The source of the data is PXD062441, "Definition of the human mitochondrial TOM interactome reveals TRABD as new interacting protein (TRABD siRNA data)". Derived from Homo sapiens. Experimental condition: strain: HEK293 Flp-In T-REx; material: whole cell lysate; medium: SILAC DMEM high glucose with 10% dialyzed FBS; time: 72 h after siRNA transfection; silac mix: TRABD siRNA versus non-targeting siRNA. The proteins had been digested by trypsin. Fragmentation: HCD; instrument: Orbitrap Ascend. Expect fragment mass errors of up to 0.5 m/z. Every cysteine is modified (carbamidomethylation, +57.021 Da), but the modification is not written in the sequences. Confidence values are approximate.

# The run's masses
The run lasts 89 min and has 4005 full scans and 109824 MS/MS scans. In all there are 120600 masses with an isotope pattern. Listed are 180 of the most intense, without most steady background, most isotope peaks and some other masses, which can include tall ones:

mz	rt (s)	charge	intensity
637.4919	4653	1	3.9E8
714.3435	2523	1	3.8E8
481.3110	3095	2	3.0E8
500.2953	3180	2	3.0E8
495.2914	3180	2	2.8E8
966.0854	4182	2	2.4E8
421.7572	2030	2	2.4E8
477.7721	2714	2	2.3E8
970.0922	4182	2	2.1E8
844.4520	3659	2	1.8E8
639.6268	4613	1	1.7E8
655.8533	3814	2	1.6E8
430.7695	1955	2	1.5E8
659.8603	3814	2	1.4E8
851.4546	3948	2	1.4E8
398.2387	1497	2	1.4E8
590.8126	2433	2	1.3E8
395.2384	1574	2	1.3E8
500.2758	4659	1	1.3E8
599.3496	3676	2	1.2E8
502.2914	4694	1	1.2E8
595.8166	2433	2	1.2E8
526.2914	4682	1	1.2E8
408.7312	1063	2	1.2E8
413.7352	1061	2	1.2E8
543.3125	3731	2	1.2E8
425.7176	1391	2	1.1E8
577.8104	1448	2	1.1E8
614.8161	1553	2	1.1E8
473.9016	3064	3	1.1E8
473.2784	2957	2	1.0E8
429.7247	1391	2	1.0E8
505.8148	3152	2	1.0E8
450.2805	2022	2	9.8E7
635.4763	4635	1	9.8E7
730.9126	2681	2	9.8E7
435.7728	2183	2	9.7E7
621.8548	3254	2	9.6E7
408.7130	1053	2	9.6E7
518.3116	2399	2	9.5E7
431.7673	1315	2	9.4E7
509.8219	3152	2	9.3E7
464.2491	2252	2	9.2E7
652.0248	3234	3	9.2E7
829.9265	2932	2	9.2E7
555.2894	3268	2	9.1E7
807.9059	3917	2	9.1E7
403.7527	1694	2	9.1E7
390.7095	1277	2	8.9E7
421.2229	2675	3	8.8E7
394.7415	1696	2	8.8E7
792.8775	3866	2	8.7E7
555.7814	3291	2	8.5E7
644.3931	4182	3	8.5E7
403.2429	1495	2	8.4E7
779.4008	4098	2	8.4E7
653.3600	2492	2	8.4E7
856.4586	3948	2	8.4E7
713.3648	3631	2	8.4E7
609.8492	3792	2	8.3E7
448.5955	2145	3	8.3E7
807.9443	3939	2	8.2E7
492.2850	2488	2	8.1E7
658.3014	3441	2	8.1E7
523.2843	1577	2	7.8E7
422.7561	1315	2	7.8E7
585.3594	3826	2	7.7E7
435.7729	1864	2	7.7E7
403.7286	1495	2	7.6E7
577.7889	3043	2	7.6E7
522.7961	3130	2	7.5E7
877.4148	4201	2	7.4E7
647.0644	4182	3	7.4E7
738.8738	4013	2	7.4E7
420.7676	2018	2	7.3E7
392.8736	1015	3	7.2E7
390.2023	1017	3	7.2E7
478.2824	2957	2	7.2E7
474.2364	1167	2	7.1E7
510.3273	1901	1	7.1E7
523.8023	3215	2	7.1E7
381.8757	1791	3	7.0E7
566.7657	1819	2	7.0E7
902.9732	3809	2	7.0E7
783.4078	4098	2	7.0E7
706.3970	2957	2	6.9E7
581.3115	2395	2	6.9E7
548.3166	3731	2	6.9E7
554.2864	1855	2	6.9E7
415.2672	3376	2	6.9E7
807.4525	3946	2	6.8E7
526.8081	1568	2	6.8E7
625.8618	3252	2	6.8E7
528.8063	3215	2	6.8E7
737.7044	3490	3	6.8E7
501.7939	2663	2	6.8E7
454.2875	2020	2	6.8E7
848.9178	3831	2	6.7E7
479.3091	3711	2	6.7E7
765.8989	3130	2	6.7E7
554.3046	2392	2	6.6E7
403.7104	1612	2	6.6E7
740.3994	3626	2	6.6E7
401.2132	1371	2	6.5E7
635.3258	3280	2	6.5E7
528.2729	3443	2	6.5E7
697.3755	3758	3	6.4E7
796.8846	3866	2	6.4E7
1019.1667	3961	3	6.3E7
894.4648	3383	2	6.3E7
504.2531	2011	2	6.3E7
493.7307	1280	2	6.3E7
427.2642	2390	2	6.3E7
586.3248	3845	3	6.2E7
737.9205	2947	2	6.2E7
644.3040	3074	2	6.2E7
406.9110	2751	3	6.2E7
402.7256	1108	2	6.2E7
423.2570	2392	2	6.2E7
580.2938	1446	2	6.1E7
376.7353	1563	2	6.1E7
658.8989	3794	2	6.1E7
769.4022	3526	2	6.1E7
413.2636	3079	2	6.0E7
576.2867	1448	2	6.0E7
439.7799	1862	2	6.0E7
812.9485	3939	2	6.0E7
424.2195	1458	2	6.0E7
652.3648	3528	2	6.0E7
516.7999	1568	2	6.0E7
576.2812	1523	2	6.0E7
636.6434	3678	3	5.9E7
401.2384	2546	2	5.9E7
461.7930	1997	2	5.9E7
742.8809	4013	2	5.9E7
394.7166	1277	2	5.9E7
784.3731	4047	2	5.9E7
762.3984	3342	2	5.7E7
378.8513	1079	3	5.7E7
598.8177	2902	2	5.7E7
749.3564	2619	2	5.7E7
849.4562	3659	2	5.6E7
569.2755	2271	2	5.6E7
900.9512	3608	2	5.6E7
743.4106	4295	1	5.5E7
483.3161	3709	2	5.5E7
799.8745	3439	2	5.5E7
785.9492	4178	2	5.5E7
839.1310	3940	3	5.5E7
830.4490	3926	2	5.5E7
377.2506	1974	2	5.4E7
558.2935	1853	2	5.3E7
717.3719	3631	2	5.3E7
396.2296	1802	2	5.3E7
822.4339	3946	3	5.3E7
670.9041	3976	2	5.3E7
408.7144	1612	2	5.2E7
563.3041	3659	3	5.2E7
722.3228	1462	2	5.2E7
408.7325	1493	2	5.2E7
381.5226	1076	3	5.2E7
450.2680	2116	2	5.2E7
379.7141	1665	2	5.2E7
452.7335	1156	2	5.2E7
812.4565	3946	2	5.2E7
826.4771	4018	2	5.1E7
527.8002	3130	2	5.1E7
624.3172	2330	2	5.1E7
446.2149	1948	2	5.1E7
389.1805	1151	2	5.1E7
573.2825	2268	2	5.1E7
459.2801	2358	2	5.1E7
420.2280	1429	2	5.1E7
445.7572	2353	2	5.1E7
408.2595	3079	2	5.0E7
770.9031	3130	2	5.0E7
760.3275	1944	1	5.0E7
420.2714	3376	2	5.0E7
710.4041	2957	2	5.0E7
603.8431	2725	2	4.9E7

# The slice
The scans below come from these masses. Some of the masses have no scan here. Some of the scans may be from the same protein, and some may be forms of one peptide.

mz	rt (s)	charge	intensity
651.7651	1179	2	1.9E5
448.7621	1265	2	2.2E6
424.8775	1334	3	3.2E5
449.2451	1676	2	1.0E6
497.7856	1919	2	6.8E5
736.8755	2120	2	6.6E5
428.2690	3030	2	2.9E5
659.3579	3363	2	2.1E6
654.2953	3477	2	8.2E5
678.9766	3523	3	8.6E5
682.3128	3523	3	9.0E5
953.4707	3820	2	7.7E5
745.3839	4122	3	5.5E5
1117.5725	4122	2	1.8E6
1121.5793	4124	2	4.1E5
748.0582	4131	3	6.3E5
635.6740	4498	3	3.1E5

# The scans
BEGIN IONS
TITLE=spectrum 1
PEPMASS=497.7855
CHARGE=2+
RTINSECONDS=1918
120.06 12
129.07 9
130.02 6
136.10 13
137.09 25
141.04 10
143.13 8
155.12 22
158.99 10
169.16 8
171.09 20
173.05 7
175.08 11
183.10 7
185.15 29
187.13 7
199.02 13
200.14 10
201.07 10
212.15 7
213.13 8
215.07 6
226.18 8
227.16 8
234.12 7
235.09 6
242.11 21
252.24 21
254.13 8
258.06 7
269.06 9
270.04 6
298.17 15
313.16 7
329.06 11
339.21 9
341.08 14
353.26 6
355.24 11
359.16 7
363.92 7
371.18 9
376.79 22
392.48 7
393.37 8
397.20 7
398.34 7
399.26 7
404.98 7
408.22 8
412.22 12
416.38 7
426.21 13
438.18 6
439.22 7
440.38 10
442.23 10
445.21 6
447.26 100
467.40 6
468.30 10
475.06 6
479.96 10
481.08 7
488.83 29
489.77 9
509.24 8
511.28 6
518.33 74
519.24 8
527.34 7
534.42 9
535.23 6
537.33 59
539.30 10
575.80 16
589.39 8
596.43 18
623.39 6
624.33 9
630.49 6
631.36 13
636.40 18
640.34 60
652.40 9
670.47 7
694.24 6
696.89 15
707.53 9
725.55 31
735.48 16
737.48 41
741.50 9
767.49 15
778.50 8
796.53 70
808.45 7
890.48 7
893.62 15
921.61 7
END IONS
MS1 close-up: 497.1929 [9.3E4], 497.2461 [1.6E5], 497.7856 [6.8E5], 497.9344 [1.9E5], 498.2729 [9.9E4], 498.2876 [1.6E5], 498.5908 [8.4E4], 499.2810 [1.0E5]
Explained peaks:
155.12,y1 +K(+8)
355.24,y3 +LS
468.30,y4 +L
596.43,y5 +Q
725.55,y6 +E
796.53,y7 +A
893.62,y8 +P
447.26,y8++
199.02,b2 +TP
527.34,b5 +AEQ
640.34,b6 +L
778.50,y7-H2O
252.24,b3-H2O
509.24,b5-H2O
623.39,b6-NH3
735.48,b7-H2O
171.09,a2
242.11,y2 or a3
488.83,precursor-H2O++
Proposed sequence: TPAEQLLSK(+8)
Confidence: secure

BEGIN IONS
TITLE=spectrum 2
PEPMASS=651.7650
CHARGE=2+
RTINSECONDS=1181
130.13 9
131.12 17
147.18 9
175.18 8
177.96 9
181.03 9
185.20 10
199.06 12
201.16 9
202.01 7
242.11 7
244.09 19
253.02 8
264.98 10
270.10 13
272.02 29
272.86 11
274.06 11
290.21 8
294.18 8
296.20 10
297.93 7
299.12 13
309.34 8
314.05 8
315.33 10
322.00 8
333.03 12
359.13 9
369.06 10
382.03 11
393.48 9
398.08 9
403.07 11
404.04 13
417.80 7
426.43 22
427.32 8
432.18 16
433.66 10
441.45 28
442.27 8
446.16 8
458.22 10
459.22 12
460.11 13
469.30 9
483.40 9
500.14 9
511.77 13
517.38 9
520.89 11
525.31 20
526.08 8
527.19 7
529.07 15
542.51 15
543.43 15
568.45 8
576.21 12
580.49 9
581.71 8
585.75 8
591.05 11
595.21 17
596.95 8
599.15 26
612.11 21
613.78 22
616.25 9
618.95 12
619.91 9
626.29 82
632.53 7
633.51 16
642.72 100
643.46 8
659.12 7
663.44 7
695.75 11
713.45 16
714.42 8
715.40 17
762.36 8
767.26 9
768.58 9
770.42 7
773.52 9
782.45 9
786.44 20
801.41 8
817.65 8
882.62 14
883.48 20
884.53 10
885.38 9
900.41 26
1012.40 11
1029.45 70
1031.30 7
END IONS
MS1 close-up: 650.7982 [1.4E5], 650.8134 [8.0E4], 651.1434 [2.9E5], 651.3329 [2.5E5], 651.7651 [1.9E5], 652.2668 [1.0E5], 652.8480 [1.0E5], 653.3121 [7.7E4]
Explained peaks:
185.20,y1 +R(+10)
442.27,y3 +CP
626.29,y5 +PS
786.44,y6 +C
900.41,y7 +N
1029.45,y8 +E
595.21,y9++ +C
403.07,b3 +LCE
517.38,b4 +N
1012.40,y8-NH3
500.14,b4-NH3
659.12,b5-H2O
642.72,precursor-H2O++
Proposed sequence: LCENCPSCPR(+10)
Confidence: secure

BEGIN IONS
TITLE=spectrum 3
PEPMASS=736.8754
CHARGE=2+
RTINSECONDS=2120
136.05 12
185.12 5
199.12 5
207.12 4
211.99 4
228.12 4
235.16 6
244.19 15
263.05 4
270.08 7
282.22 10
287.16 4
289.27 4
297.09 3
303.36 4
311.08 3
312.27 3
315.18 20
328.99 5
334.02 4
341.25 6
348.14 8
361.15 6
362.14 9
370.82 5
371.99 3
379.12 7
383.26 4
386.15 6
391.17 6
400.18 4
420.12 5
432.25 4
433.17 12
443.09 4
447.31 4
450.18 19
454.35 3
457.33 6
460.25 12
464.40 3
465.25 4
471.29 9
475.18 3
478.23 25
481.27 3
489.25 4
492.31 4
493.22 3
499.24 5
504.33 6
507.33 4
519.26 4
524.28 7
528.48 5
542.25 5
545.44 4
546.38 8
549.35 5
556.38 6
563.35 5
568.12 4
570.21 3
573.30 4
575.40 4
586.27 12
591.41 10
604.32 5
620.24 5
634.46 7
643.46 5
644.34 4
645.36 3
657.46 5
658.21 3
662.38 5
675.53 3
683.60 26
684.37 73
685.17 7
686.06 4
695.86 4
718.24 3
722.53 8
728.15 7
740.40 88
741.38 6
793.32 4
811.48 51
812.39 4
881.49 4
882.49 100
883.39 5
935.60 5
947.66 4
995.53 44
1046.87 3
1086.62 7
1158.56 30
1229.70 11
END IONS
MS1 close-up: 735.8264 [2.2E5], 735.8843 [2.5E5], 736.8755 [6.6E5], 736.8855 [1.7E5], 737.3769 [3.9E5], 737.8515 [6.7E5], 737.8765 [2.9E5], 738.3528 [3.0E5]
Explained peaks:
341.25,y3 +ADK(+8)
499.24,y5 +SA
556.38,y6 +G
643.46,y7 +S
740.40,y8 +P
811.48,y9 +A
882.49,y10 +A
995.53,y11 +I
1158.56,y12 +Y
1229.70,y13 +A
244.19,b3 +SGV
315.18,b4 +A
478.23,b5 +Y
591.41,b6 +I
662.38,b7 +A
481.27,y5-H2O
684.37,y15-H2O++
297.09,b4-H2O
460.25,b5-H2O
573.30,b6-H2O
287.16,a4
450.18,a5
563.35,a6
634.46,a7
136.05,imm Y
741.38,y8 iso1
883.39,y10 iso1
Proposed sequence: SGVAYIAAPSGSAADK(+8)
Confidence: secure

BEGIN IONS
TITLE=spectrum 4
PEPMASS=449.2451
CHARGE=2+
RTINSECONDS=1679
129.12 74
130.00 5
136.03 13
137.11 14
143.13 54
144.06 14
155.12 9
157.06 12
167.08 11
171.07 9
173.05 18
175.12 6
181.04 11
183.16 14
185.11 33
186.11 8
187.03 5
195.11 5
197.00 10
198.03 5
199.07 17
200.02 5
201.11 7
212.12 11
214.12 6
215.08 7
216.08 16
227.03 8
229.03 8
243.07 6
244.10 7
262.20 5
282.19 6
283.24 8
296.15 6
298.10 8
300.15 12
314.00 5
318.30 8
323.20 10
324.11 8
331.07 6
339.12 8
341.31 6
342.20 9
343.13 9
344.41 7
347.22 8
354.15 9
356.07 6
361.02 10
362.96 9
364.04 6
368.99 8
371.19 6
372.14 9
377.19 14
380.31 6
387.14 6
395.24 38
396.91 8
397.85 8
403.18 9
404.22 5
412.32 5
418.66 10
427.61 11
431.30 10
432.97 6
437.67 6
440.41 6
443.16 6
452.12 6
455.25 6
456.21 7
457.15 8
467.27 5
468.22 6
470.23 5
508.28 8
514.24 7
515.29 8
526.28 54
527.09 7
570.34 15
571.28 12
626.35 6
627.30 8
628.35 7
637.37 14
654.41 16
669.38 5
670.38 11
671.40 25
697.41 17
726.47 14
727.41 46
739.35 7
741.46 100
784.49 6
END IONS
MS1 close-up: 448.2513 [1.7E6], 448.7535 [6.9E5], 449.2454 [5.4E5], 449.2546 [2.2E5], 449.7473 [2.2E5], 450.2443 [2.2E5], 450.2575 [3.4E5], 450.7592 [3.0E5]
Explained peaks:
185.11,y1 +R(+10)
298.10,y2 +L
395.24,y3 +P
526.28,y4 +M
654.41,y5 +Q
741.46,y6 +S
157.06,b2 +GV
244.10,b3 +S
372.14,b4 +Q
167.08,y1-H2O
377.19,y3-H2O
637.37,y5-NH3
354.15,b4-H2O
129.12,a2
216.08,a3
527.09,y4 iso1
Proposed sequence: GVSQMPLR(+10)
Confidence: secure

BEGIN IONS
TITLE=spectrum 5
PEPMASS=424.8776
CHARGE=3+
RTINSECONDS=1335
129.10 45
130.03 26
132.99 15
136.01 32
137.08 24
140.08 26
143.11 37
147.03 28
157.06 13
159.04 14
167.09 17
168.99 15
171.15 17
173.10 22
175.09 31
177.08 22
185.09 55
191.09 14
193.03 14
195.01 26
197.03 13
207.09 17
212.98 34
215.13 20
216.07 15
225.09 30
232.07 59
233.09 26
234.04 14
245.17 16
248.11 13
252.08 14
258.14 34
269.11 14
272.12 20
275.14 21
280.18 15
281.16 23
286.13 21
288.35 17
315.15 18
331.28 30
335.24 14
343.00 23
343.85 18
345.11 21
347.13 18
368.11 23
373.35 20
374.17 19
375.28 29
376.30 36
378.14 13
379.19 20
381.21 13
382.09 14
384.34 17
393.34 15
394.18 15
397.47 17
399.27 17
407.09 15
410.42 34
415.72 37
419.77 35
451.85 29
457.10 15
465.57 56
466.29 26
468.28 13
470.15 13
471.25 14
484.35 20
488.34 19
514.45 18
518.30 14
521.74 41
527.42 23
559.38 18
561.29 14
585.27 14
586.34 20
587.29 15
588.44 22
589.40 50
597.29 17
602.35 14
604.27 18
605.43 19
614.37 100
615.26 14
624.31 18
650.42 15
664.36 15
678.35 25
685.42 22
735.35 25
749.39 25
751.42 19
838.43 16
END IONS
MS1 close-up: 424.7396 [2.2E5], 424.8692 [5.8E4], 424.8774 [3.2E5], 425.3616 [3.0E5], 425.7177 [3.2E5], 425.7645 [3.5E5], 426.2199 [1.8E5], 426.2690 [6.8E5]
Explained peaks:
185.09,y1 +R(+10)
286.13,y2 +T
399.27,y3 +I
527.42,y4 +Q
614.37,y5 +S
751.42,y6 +H
376.30,y6++
838.43,y7 +S
419.77,y7++
521.74,y9++ +GF
615.26,y5 iso1
Proposed sequence: ETGFSHSQITR(+10)
Confidence: secure

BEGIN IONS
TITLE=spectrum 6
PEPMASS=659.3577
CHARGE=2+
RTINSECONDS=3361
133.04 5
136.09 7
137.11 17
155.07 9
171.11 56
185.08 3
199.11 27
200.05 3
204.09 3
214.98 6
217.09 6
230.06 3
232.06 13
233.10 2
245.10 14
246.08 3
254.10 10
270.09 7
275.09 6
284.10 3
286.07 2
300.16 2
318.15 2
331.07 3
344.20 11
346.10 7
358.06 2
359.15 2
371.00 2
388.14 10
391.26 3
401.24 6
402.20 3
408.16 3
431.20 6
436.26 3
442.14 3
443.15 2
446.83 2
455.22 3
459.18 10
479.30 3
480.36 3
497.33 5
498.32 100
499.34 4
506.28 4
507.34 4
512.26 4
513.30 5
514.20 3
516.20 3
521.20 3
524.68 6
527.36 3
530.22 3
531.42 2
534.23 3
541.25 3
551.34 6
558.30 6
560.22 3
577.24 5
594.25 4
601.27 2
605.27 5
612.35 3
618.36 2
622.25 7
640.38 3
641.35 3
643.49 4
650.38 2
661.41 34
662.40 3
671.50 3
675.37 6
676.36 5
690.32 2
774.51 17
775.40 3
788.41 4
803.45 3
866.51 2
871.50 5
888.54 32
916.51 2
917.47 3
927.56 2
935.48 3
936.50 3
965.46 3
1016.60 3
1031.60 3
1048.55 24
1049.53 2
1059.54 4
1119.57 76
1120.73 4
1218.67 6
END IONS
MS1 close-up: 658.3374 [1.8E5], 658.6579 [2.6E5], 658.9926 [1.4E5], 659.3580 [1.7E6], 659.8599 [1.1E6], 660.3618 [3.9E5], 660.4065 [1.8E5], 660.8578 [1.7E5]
Explained peaks:
155.07,y1 +K(+8)
254.10,y2 +V
401.24,y3 +F
498.32,y4 +P
661.41,y5 +Y
774.51,y6 +L
388.14,y6++
888.54,y7 +N
1048.55,y8 +C
1119.57,y9 +A
1218.67,y10 +V
199.11,b2 +VV
270.09,b3 +A
917.47,b8
137.11,y1-H2O
871.50,y7-NH3
640.38,b6-NH3
803.45,b7-NH3
171.11,a2
136.09,imm Y
499.34,y4 iso1
662.40,y5 iso1
775.40,y6 iso1
1049.53,y8 iso1
1120.73,y9 iso1
Proposed sequence: VVACNLYPFVK(+8)
Confidence: secure

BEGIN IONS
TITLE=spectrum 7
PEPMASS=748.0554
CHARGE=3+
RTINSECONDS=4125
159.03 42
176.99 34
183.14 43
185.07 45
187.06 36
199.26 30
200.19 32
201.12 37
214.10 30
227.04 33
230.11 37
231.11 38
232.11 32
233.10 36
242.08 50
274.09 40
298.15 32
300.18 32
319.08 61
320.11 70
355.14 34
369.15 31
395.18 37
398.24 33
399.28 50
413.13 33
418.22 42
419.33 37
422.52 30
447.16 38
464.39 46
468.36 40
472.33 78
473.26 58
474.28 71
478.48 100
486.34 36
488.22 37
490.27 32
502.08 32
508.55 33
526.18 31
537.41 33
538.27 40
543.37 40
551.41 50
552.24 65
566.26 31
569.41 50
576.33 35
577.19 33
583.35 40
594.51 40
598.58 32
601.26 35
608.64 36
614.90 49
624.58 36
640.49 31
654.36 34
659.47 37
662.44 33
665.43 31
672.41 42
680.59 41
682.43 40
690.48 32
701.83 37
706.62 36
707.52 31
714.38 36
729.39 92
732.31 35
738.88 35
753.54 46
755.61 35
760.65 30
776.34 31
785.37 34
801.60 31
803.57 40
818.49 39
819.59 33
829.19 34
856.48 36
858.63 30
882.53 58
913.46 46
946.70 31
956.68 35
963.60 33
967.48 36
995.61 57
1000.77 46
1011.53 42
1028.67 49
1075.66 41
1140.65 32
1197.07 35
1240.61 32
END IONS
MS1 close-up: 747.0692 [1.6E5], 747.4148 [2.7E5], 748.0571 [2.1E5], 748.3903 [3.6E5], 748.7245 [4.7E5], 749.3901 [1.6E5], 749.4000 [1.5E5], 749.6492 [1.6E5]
Explained peaks:
242.08,y2 +SK(+8)
355.14,y3 +L
468.36,y4 +I
569.41,y5 +T
682.43,y6 +L
753.54,y7 +A
1011.53,y9 +EE
1140.65,y10 +E
729.39,y13++ +PGY
488.22,b5
601.26,b6 +I
714.38,b7 +I
785.37,b8 +A
201.12,a2
882.53,y8 or b9
Proposed sequence: EVSDGIIAPGYEEEALTILSK(+8)
Confidence: secure

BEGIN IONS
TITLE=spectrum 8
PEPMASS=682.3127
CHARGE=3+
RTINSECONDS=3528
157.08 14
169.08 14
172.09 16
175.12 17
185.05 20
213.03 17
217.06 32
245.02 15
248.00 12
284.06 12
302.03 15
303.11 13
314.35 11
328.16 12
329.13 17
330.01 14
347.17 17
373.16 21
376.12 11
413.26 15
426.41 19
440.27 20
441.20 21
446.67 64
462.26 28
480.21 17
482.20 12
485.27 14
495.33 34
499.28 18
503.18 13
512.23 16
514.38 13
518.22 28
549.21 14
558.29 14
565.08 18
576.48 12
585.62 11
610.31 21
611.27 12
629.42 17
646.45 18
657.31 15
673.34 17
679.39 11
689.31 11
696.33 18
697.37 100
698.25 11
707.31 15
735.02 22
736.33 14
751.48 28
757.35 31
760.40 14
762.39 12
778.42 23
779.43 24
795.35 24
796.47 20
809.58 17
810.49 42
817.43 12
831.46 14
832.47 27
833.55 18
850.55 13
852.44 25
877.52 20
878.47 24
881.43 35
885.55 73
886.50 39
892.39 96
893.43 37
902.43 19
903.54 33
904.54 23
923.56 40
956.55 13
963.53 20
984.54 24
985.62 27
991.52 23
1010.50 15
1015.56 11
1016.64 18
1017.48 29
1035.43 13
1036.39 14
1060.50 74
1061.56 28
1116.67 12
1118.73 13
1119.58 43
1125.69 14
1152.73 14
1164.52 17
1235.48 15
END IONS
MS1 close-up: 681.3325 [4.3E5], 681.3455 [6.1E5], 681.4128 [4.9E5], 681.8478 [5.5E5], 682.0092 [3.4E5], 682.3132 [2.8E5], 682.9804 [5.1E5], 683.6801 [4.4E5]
Explained peaks:
185.05,y1 +R(+10)
495.33,y3 +YF
610.31,y4 +D
697.37,y5 +S
810.49,y6 +I
881.43,y7 +A
1010.50,y8 +E
558.29,b5
629.42,b6 +A
757.35,b7 +Q
1035.43,b9 +YD
518.22,b9++
1164.52,b10 +E
1235.48,b11 +A
679.39,y5-H2O
902.43,b8-H2O
1017.48,b9-H2O
698.25,y5 iso1
Proposed sequence: AFTHTAQYDEAISDYFR(+10)
Confidence: secure

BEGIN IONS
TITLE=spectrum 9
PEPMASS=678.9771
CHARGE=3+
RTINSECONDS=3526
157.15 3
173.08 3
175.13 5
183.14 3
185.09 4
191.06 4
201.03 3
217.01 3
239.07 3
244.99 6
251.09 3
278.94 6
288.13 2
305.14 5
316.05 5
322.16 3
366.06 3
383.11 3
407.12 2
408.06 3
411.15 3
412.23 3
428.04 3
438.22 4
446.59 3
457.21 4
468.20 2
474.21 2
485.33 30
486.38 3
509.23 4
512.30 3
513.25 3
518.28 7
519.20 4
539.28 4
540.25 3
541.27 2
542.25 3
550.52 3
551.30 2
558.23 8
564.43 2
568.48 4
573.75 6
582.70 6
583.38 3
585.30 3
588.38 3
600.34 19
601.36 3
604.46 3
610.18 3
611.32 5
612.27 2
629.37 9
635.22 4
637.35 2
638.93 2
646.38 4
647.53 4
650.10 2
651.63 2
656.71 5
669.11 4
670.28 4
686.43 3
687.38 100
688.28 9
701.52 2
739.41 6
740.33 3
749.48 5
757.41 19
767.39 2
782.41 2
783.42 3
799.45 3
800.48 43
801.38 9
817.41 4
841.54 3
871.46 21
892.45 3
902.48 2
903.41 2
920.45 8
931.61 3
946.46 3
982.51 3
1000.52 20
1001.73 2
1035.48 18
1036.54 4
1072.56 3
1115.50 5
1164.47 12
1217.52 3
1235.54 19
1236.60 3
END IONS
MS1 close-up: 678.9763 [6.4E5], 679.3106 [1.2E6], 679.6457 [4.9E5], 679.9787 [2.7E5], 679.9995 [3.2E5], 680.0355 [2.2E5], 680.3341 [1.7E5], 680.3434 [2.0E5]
Relative to scan 8, this peptide measures about 10.01 Da lighter. Recurring here: scan 8's b6, b7, b9, b9++, b10 and b11. Shifted by that mass: that scan's y1 to 175.13, y3 to 485.33, y4 to 600.34, y5 to 687.38, y6 to 800.48.
Explained peaks:
175.13,y1 +R
322.16,y2 +F
485.33,y3 +Y
600.34,y4 +D
687.38,y5 +S
800.48,y6 +I
871.46,y7 +A
1000.52,y8 +E
1115.50,y9 +D
457.21,b4
629.37,b6 +TA
757.41,b7 +Q
920.45,b8 +Y
1035.48,b9 +D
518.28,b9++
1164.47,b10 +E
1235.54,b11 +A
157.15,y1-H2O
670.28,y5-NH3
782.41,y6-H2O
783.42,y6-NH3
611.32,b6-H2O
902.48,b8-H2O
558.23,b5 or y9++
486.38,y3 iso1
612.27,b6-H2O iso1
688.28,y5 iso1
801.38,y6 iso1
1036.54,b9 iso1
1236.60,b11 iso1
Proposed sequence: AFTHTAQYDEAISDYFR
Confidence: secure

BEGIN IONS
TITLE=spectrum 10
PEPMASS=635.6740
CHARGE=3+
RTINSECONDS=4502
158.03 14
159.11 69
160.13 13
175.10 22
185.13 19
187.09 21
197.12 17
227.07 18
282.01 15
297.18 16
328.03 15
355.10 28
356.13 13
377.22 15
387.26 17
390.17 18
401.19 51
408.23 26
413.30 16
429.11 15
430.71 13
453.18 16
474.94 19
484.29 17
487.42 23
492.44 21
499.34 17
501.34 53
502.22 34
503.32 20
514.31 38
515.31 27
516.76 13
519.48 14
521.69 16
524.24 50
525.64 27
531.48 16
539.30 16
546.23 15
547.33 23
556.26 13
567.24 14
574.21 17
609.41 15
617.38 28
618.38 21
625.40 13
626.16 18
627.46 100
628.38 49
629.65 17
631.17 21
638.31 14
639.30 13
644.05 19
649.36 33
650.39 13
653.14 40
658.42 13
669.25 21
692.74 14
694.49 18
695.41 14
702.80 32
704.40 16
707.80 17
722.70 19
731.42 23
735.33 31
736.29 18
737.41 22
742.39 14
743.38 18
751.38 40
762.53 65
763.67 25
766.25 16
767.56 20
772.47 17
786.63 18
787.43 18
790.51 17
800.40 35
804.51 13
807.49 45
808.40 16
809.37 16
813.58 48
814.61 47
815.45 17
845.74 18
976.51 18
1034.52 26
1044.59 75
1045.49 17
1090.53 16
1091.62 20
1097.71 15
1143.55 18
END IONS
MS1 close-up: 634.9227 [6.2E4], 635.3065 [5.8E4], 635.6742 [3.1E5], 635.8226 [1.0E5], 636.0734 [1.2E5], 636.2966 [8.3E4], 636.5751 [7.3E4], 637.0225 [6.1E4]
Explained peaks:
355.10,y3 +LSK(+8)
649.36,y5 +FF
762.53,y6 +L
976.51,y8 +DV
282.01,b2 +DR(+10)
524.24,b4 +LE
800.40,b6 +IY
401.19,b6++
1044.59,b8 +ED
1143.55,b9 +V
702.80,b11++ +LF
484.29,y4-H2O
377.22,b3-H2O
650.39,y5 iso1
763.67,y6 iso1
1045.49,b8 iso1
Proposed sequence: DR(+10)LEIYEDVLFFLSK(+8)
Confidence: secure

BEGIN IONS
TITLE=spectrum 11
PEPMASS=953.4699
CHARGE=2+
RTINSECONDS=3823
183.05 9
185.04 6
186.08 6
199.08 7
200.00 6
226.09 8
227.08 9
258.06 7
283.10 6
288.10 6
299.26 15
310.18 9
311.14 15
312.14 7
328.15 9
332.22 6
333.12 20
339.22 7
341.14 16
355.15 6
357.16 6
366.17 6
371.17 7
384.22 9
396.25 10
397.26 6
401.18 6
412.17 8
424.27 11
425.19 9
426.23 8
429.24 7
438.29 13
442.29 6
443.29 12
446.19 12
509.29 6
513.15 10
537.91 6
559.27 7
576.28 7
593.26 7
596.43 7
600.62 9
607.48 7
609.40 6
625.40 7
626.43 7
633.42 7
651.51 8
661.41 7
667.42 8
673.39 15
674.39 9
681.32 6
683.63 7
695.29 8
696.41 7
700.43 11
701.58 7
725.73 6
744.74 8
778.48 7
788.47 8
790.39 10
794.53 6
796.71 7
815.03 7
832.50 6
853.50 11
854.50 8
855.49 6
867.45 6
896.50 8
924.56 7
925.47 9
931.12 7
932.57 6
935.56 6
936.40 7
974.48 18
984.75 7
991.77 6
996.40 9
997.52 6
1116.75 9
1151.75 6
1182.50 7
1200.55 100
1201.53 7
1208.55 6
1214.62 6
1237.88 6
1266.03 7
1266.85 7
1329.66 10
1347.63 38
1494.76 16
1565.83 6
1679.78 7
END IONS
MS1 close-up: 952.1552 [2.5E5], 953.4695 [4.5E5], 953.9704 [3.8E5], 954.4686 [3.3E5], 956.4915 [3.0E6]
Explained peaks:
185.04,y1 +R(+10)
332.22,y2 +F
446.19,y3 +N
673.39,y5 +QV
788.47,y6 +D
974.48,y8 +GE
1200.55,y10 +PE
1347.63,y11 +F
1494.76,y12 +F
1565.83,y13 +A
1679.78,y14 +N
227.08,b2 +II
341.14,b3 +N
412.17,b4 +A
559.27,b5 +F
932.57,b8 +FPE
429.24,y3-NH3
1182.50,y10-H2O
1329.66,y11-H2O
384.22,a4
1201.53,y10 iso1
Proposed sequence: IINAFFPEGEDQVNFR(+10)
Confidence: secure

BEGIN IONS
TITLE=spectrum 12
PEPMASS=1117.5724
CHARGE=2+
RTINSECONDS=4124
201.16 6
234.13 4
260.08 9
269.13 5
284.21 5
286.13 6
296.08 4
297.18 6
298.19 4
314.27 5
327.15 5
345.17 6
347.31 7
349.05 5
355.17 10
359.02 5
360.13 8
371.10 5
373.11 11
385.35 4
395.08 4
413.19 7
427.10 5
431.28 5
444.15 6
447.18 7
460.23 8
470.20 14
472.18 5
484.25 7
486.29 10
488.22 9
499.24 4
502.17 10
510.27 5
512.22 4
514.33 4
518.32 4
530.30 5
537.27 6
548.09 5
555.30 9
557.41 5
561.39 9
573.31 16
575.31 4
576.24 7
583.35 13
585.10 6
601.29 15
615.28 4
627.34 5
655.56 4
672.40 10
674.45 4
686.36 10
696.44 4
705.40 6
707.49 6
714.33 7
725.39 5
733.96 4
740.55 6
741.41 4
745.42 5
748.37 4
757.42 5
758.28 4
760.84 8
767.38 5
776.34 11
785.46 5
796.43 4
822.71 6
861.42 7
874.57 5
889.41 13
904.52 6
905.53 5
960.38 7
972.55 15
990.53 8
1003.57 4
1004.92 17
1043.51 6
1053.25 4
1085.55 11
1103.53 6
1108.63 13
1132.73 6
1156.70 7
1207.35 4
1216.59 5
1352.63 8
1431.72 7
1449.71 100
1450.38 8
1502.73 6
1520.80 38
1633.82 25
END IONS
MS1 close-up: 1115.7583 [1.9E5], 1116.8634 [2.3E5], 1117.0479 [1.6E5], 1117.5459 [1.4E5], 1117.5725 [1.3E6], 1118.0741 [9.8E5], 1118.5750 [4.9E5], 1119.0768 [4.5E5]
Against scan 7, the neutral mass is about 8.01 Da lighter. Shared peaks include that scan's b5, b6, b7 and b8. Shifted by that mass: that scan's y2 to 234.13, y3 to 347.31, y5 to 561.39, y6 to 674.45, y7 to 745.42.
Explained peaks:
234.13,y2 +SK
347.31,y3 +L
561.39,y5 +TI
674.45,y6 +L
745.42,y7 +A
874.57,y8 +E
1003.57,y9 +E
1132.73,y10 +E
1352.63,y12 +GY
1449.71,y13 +P
725.39,y13++
1520.80,y14 +A
760.84,y14++
1633.82,y15 +I
431.28,b4
488.22,b5 +G
601.29,b6 +I
714.33,b7 +I
785.46,b8 +A
1431.72,y13-H2O
1502.73,y14-H2O
413.19,b4-H2O
470.20,b5-H2O
583.35,b6-H2O
696.44,b7-H2O
767.38,b8-H2O
1085.55,b11-NH3
201.16,a2
573.31,a6
686.36,a7
757.42,a8
1108.63,precursor-H2O++
Proposed sequence: EVSDGIIAPGYEEEALTILSK
Confidence: secure

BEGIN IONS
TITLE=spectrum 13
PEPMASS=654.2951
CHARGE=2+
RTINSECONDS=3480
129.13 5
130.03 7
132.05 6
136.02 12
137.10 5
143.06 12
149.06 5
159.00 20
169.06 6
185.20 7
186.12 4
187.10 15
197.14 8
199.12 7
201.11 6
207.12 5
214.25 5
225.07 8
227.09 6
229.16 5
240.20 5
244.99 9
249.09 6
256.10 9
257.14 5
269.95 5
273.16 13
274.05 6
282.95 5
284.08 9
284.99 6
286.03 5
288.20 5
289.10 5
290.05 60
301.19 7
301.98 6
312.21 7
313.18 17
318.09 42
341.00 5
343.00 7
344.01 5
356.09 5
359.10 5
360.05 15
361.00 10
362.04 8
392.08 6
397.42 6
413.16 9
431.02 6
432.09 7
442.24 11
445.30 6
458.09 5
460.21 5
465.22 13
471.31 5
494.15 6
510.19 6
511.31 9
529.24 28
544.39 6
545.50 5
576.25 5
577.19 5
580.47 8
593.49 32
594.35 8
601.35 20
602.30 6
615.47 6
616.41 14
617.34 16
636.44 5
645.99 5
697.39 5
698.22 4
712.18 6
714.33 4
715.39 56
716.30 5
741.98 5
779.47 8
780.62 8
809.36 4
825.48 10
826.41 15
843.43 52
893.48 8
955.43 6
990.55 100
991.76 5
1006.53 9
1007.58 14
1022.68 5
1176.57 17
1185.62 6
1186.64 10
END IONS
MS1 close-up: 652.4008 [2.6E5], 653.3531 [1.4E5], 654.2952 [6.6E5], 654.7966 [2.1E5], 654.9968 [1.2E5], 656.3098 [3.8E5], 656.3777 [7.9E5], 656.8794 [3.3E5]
Explained peaks:
185.20,y1 +R(+10)
313.18,y2 +Q
442.24,y3 +E
529.24,y4 +S
715.39,y5 +W
843.43,y6 +Q
990.55,y7 +F
1176.57,y8 +W
318.09,b2 +MW
465.22,b3 +F
779.47,b5 +QW
511.31,y4-H2O
697.39,y5-H2O
825.48,y6-H2O
826.41,y6-NH3
576.25,b4-NH3
290.05,a2
159.00,imm W
716.30,y5 iso1
Proposed sequence: MWFQWSEQR(+10)
Confidence: secure

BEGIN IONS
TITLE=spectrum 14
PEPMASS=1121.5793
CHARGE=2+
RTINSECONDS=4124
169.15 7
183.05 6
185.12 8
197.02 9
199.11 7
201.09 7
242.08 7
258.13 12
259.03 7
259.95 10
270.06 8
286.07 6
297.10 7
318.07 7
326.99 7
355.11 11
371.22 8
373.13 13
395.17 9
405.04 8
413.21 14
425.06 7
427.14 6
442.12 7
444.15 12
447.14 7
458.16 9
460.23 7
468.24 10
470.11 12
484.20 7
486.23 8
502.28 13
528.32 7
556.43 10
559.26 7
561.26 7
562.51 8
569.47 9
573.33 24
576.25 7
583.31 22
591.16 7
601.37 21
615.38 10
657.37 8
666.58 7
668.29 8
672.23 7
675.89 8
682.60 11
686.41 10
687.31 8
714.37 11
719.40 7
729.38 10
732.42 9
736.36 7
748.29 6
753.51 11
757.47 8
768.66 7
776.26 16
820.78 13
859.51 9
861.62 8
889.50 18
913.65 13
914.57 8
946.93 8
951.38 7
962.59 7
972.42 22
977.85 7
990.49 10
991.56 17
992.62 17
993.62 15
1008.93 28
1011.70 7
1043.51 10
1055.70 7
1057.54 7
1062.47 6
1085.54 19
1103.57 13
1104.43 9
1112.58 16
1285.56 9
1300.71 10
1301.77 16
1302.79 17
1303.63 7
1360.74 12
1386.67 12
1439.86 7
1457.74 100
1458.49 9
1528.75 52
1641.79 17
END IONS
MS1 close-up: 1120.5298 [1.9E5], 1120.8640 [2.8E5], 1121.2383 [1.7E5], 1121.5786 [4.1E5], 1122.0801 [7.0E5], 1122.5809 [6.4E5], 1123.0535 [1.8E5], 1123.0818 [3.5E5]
Same neutral mass as scan 7, in a different charge state and at about the same time. Recurring here: that scan's y2, y3, y4, y5, y6, y7, y9 and y13++.
Explained peaks:
242.08,y2 +SK(+8)
355.11,y3 +L
468.24,y4 +I
569.47,y5 +T
682.60,y6 +L
753.51,y7 +A
1011.70,y9 +EE
1457.74,y13
729.38,y13++
1528.75,y14 +A
1641.79,y15 +I
601.37,b6
714.37,b7 +I
736.36,y7-NH3
1285.56,y11-H2O
1439.86,y13-H2O
413.21,b4-H2O
470.11,b5-H2O
583.31,b6-H2O
201.09,a2
460.23,a5
573.33,a6
686.41,a7
757.47,a8
1360.74,y12 or b13
1112.58,precursor-H2O++
Proposed sequence: EVSDGIIAPGYEEEALTILSK(+8)
Confidence: secure

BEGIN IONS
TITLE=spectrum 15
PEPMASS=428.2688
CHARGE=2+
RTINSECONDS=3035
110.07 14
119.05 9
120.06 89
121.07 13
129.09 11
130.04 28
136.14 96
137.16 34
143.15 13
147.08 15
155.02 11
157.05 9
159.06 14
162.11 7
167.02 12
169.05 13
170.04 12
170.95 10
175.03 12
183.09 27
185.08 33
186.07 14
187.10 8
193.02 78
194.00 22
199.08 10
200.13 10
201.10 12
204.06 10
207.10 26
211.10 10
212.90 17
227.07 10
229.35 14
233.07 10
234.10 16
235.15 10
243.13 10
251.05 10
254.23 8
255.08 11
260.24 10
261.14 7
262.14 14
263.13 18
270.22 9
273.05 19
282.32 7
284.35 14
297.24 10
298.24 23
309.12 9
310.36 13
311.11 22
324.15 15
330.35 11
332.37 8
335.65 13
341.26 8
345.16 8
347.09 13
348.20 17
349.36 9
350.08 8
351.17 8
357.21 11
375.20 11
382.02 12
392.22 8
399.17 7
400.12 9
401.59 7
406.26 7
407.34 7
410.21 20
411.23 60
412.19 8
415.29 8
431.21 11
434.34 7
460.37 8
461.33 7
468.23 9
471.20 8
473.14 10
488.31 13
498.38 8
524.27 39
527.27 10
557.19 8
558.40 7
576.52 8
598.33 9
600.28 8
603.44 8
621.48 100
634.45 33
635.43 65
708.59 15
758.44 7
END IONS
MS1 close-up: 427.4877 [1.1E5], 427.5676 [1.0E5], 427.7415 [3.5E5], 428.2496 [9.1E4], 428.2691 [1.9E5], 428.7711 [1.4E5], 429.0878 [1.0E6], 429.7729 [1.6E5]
Explained peaks:
185.08,y1 +R(+10)
298.24,y2 +I
411.23,y3 +L
524.27,y4 +I
621.48,y5 +P
708.59,y6 +S
207.10,a2
412.19,y3 iso1
Proposed sequence: FSPILIR(+10)
Confidence: secure

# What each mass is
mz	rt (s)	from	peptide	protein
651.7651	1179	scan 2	LCENCPSCPR(+10)	DICER1
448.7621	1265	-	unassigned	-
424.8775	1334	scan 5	ETGFSHSQITR(+10)	CHP1
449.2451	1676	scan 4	GVSQMPLR(+10)	ATIC
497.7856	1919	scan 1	TPAEQLLSK(+8)	PRPF40A
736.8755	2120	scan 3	SGVAYIAAPSGSAADK(+8)	ATIC
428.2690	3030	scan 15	FSPILIR(+10)	VPS18
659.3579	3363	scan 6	VVACNLYPFVK(+8)	ATIC
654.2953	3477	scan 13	MWFQWSEQR(+10)	SURF4
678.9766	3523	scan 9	AFTHTAQYDEAISDYFR	ATIC
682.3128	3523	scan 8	AFTHTAQYDEAISDYFR(+10)	ATIC
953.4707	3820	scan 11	IINAFFPEGEDQVNFR(+10)	CHP1
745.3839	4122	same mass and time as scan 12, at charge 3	EVSDGIIAPGYEEEALTILSK	ATIC
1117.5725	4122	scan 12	EVSDGIIAPGYEEEALTILSK	ATIC
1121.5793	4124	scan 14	EVSDGIIAPGYEEEALTILSK(+8)	ATIC
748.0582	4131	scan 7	EVSDGIIAPGYEEEALTILSK(+8)	ATIC
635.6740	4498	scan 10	DR(+10)LEIYEDVLFFLSK(+8)	PRPF40A

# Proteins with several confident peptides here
- Scans 1 and 10: 2 peptides of Pre-mRNA-processing factor 40 homolog A (PRPF40A, O75400). These scans cover residues 176-184 and 503-517 of its 957 residues.
- Scans 3, 4, 6, 7, 8, 9, 12 and 14: 5 peptides of Bifunctional purine biosynthesis protein ATIC (ATIC, P31939). These scans cover residues 98-108, 178-194, 200-207, 336-356 and 554-569 of its 592 residues.
- Scans 5 and 11: 2 peptides of Calcineurin B homologous protein 1 (CHP1, Q99653). These scans cover residues 20-30 and 66-81 of its 195 residues.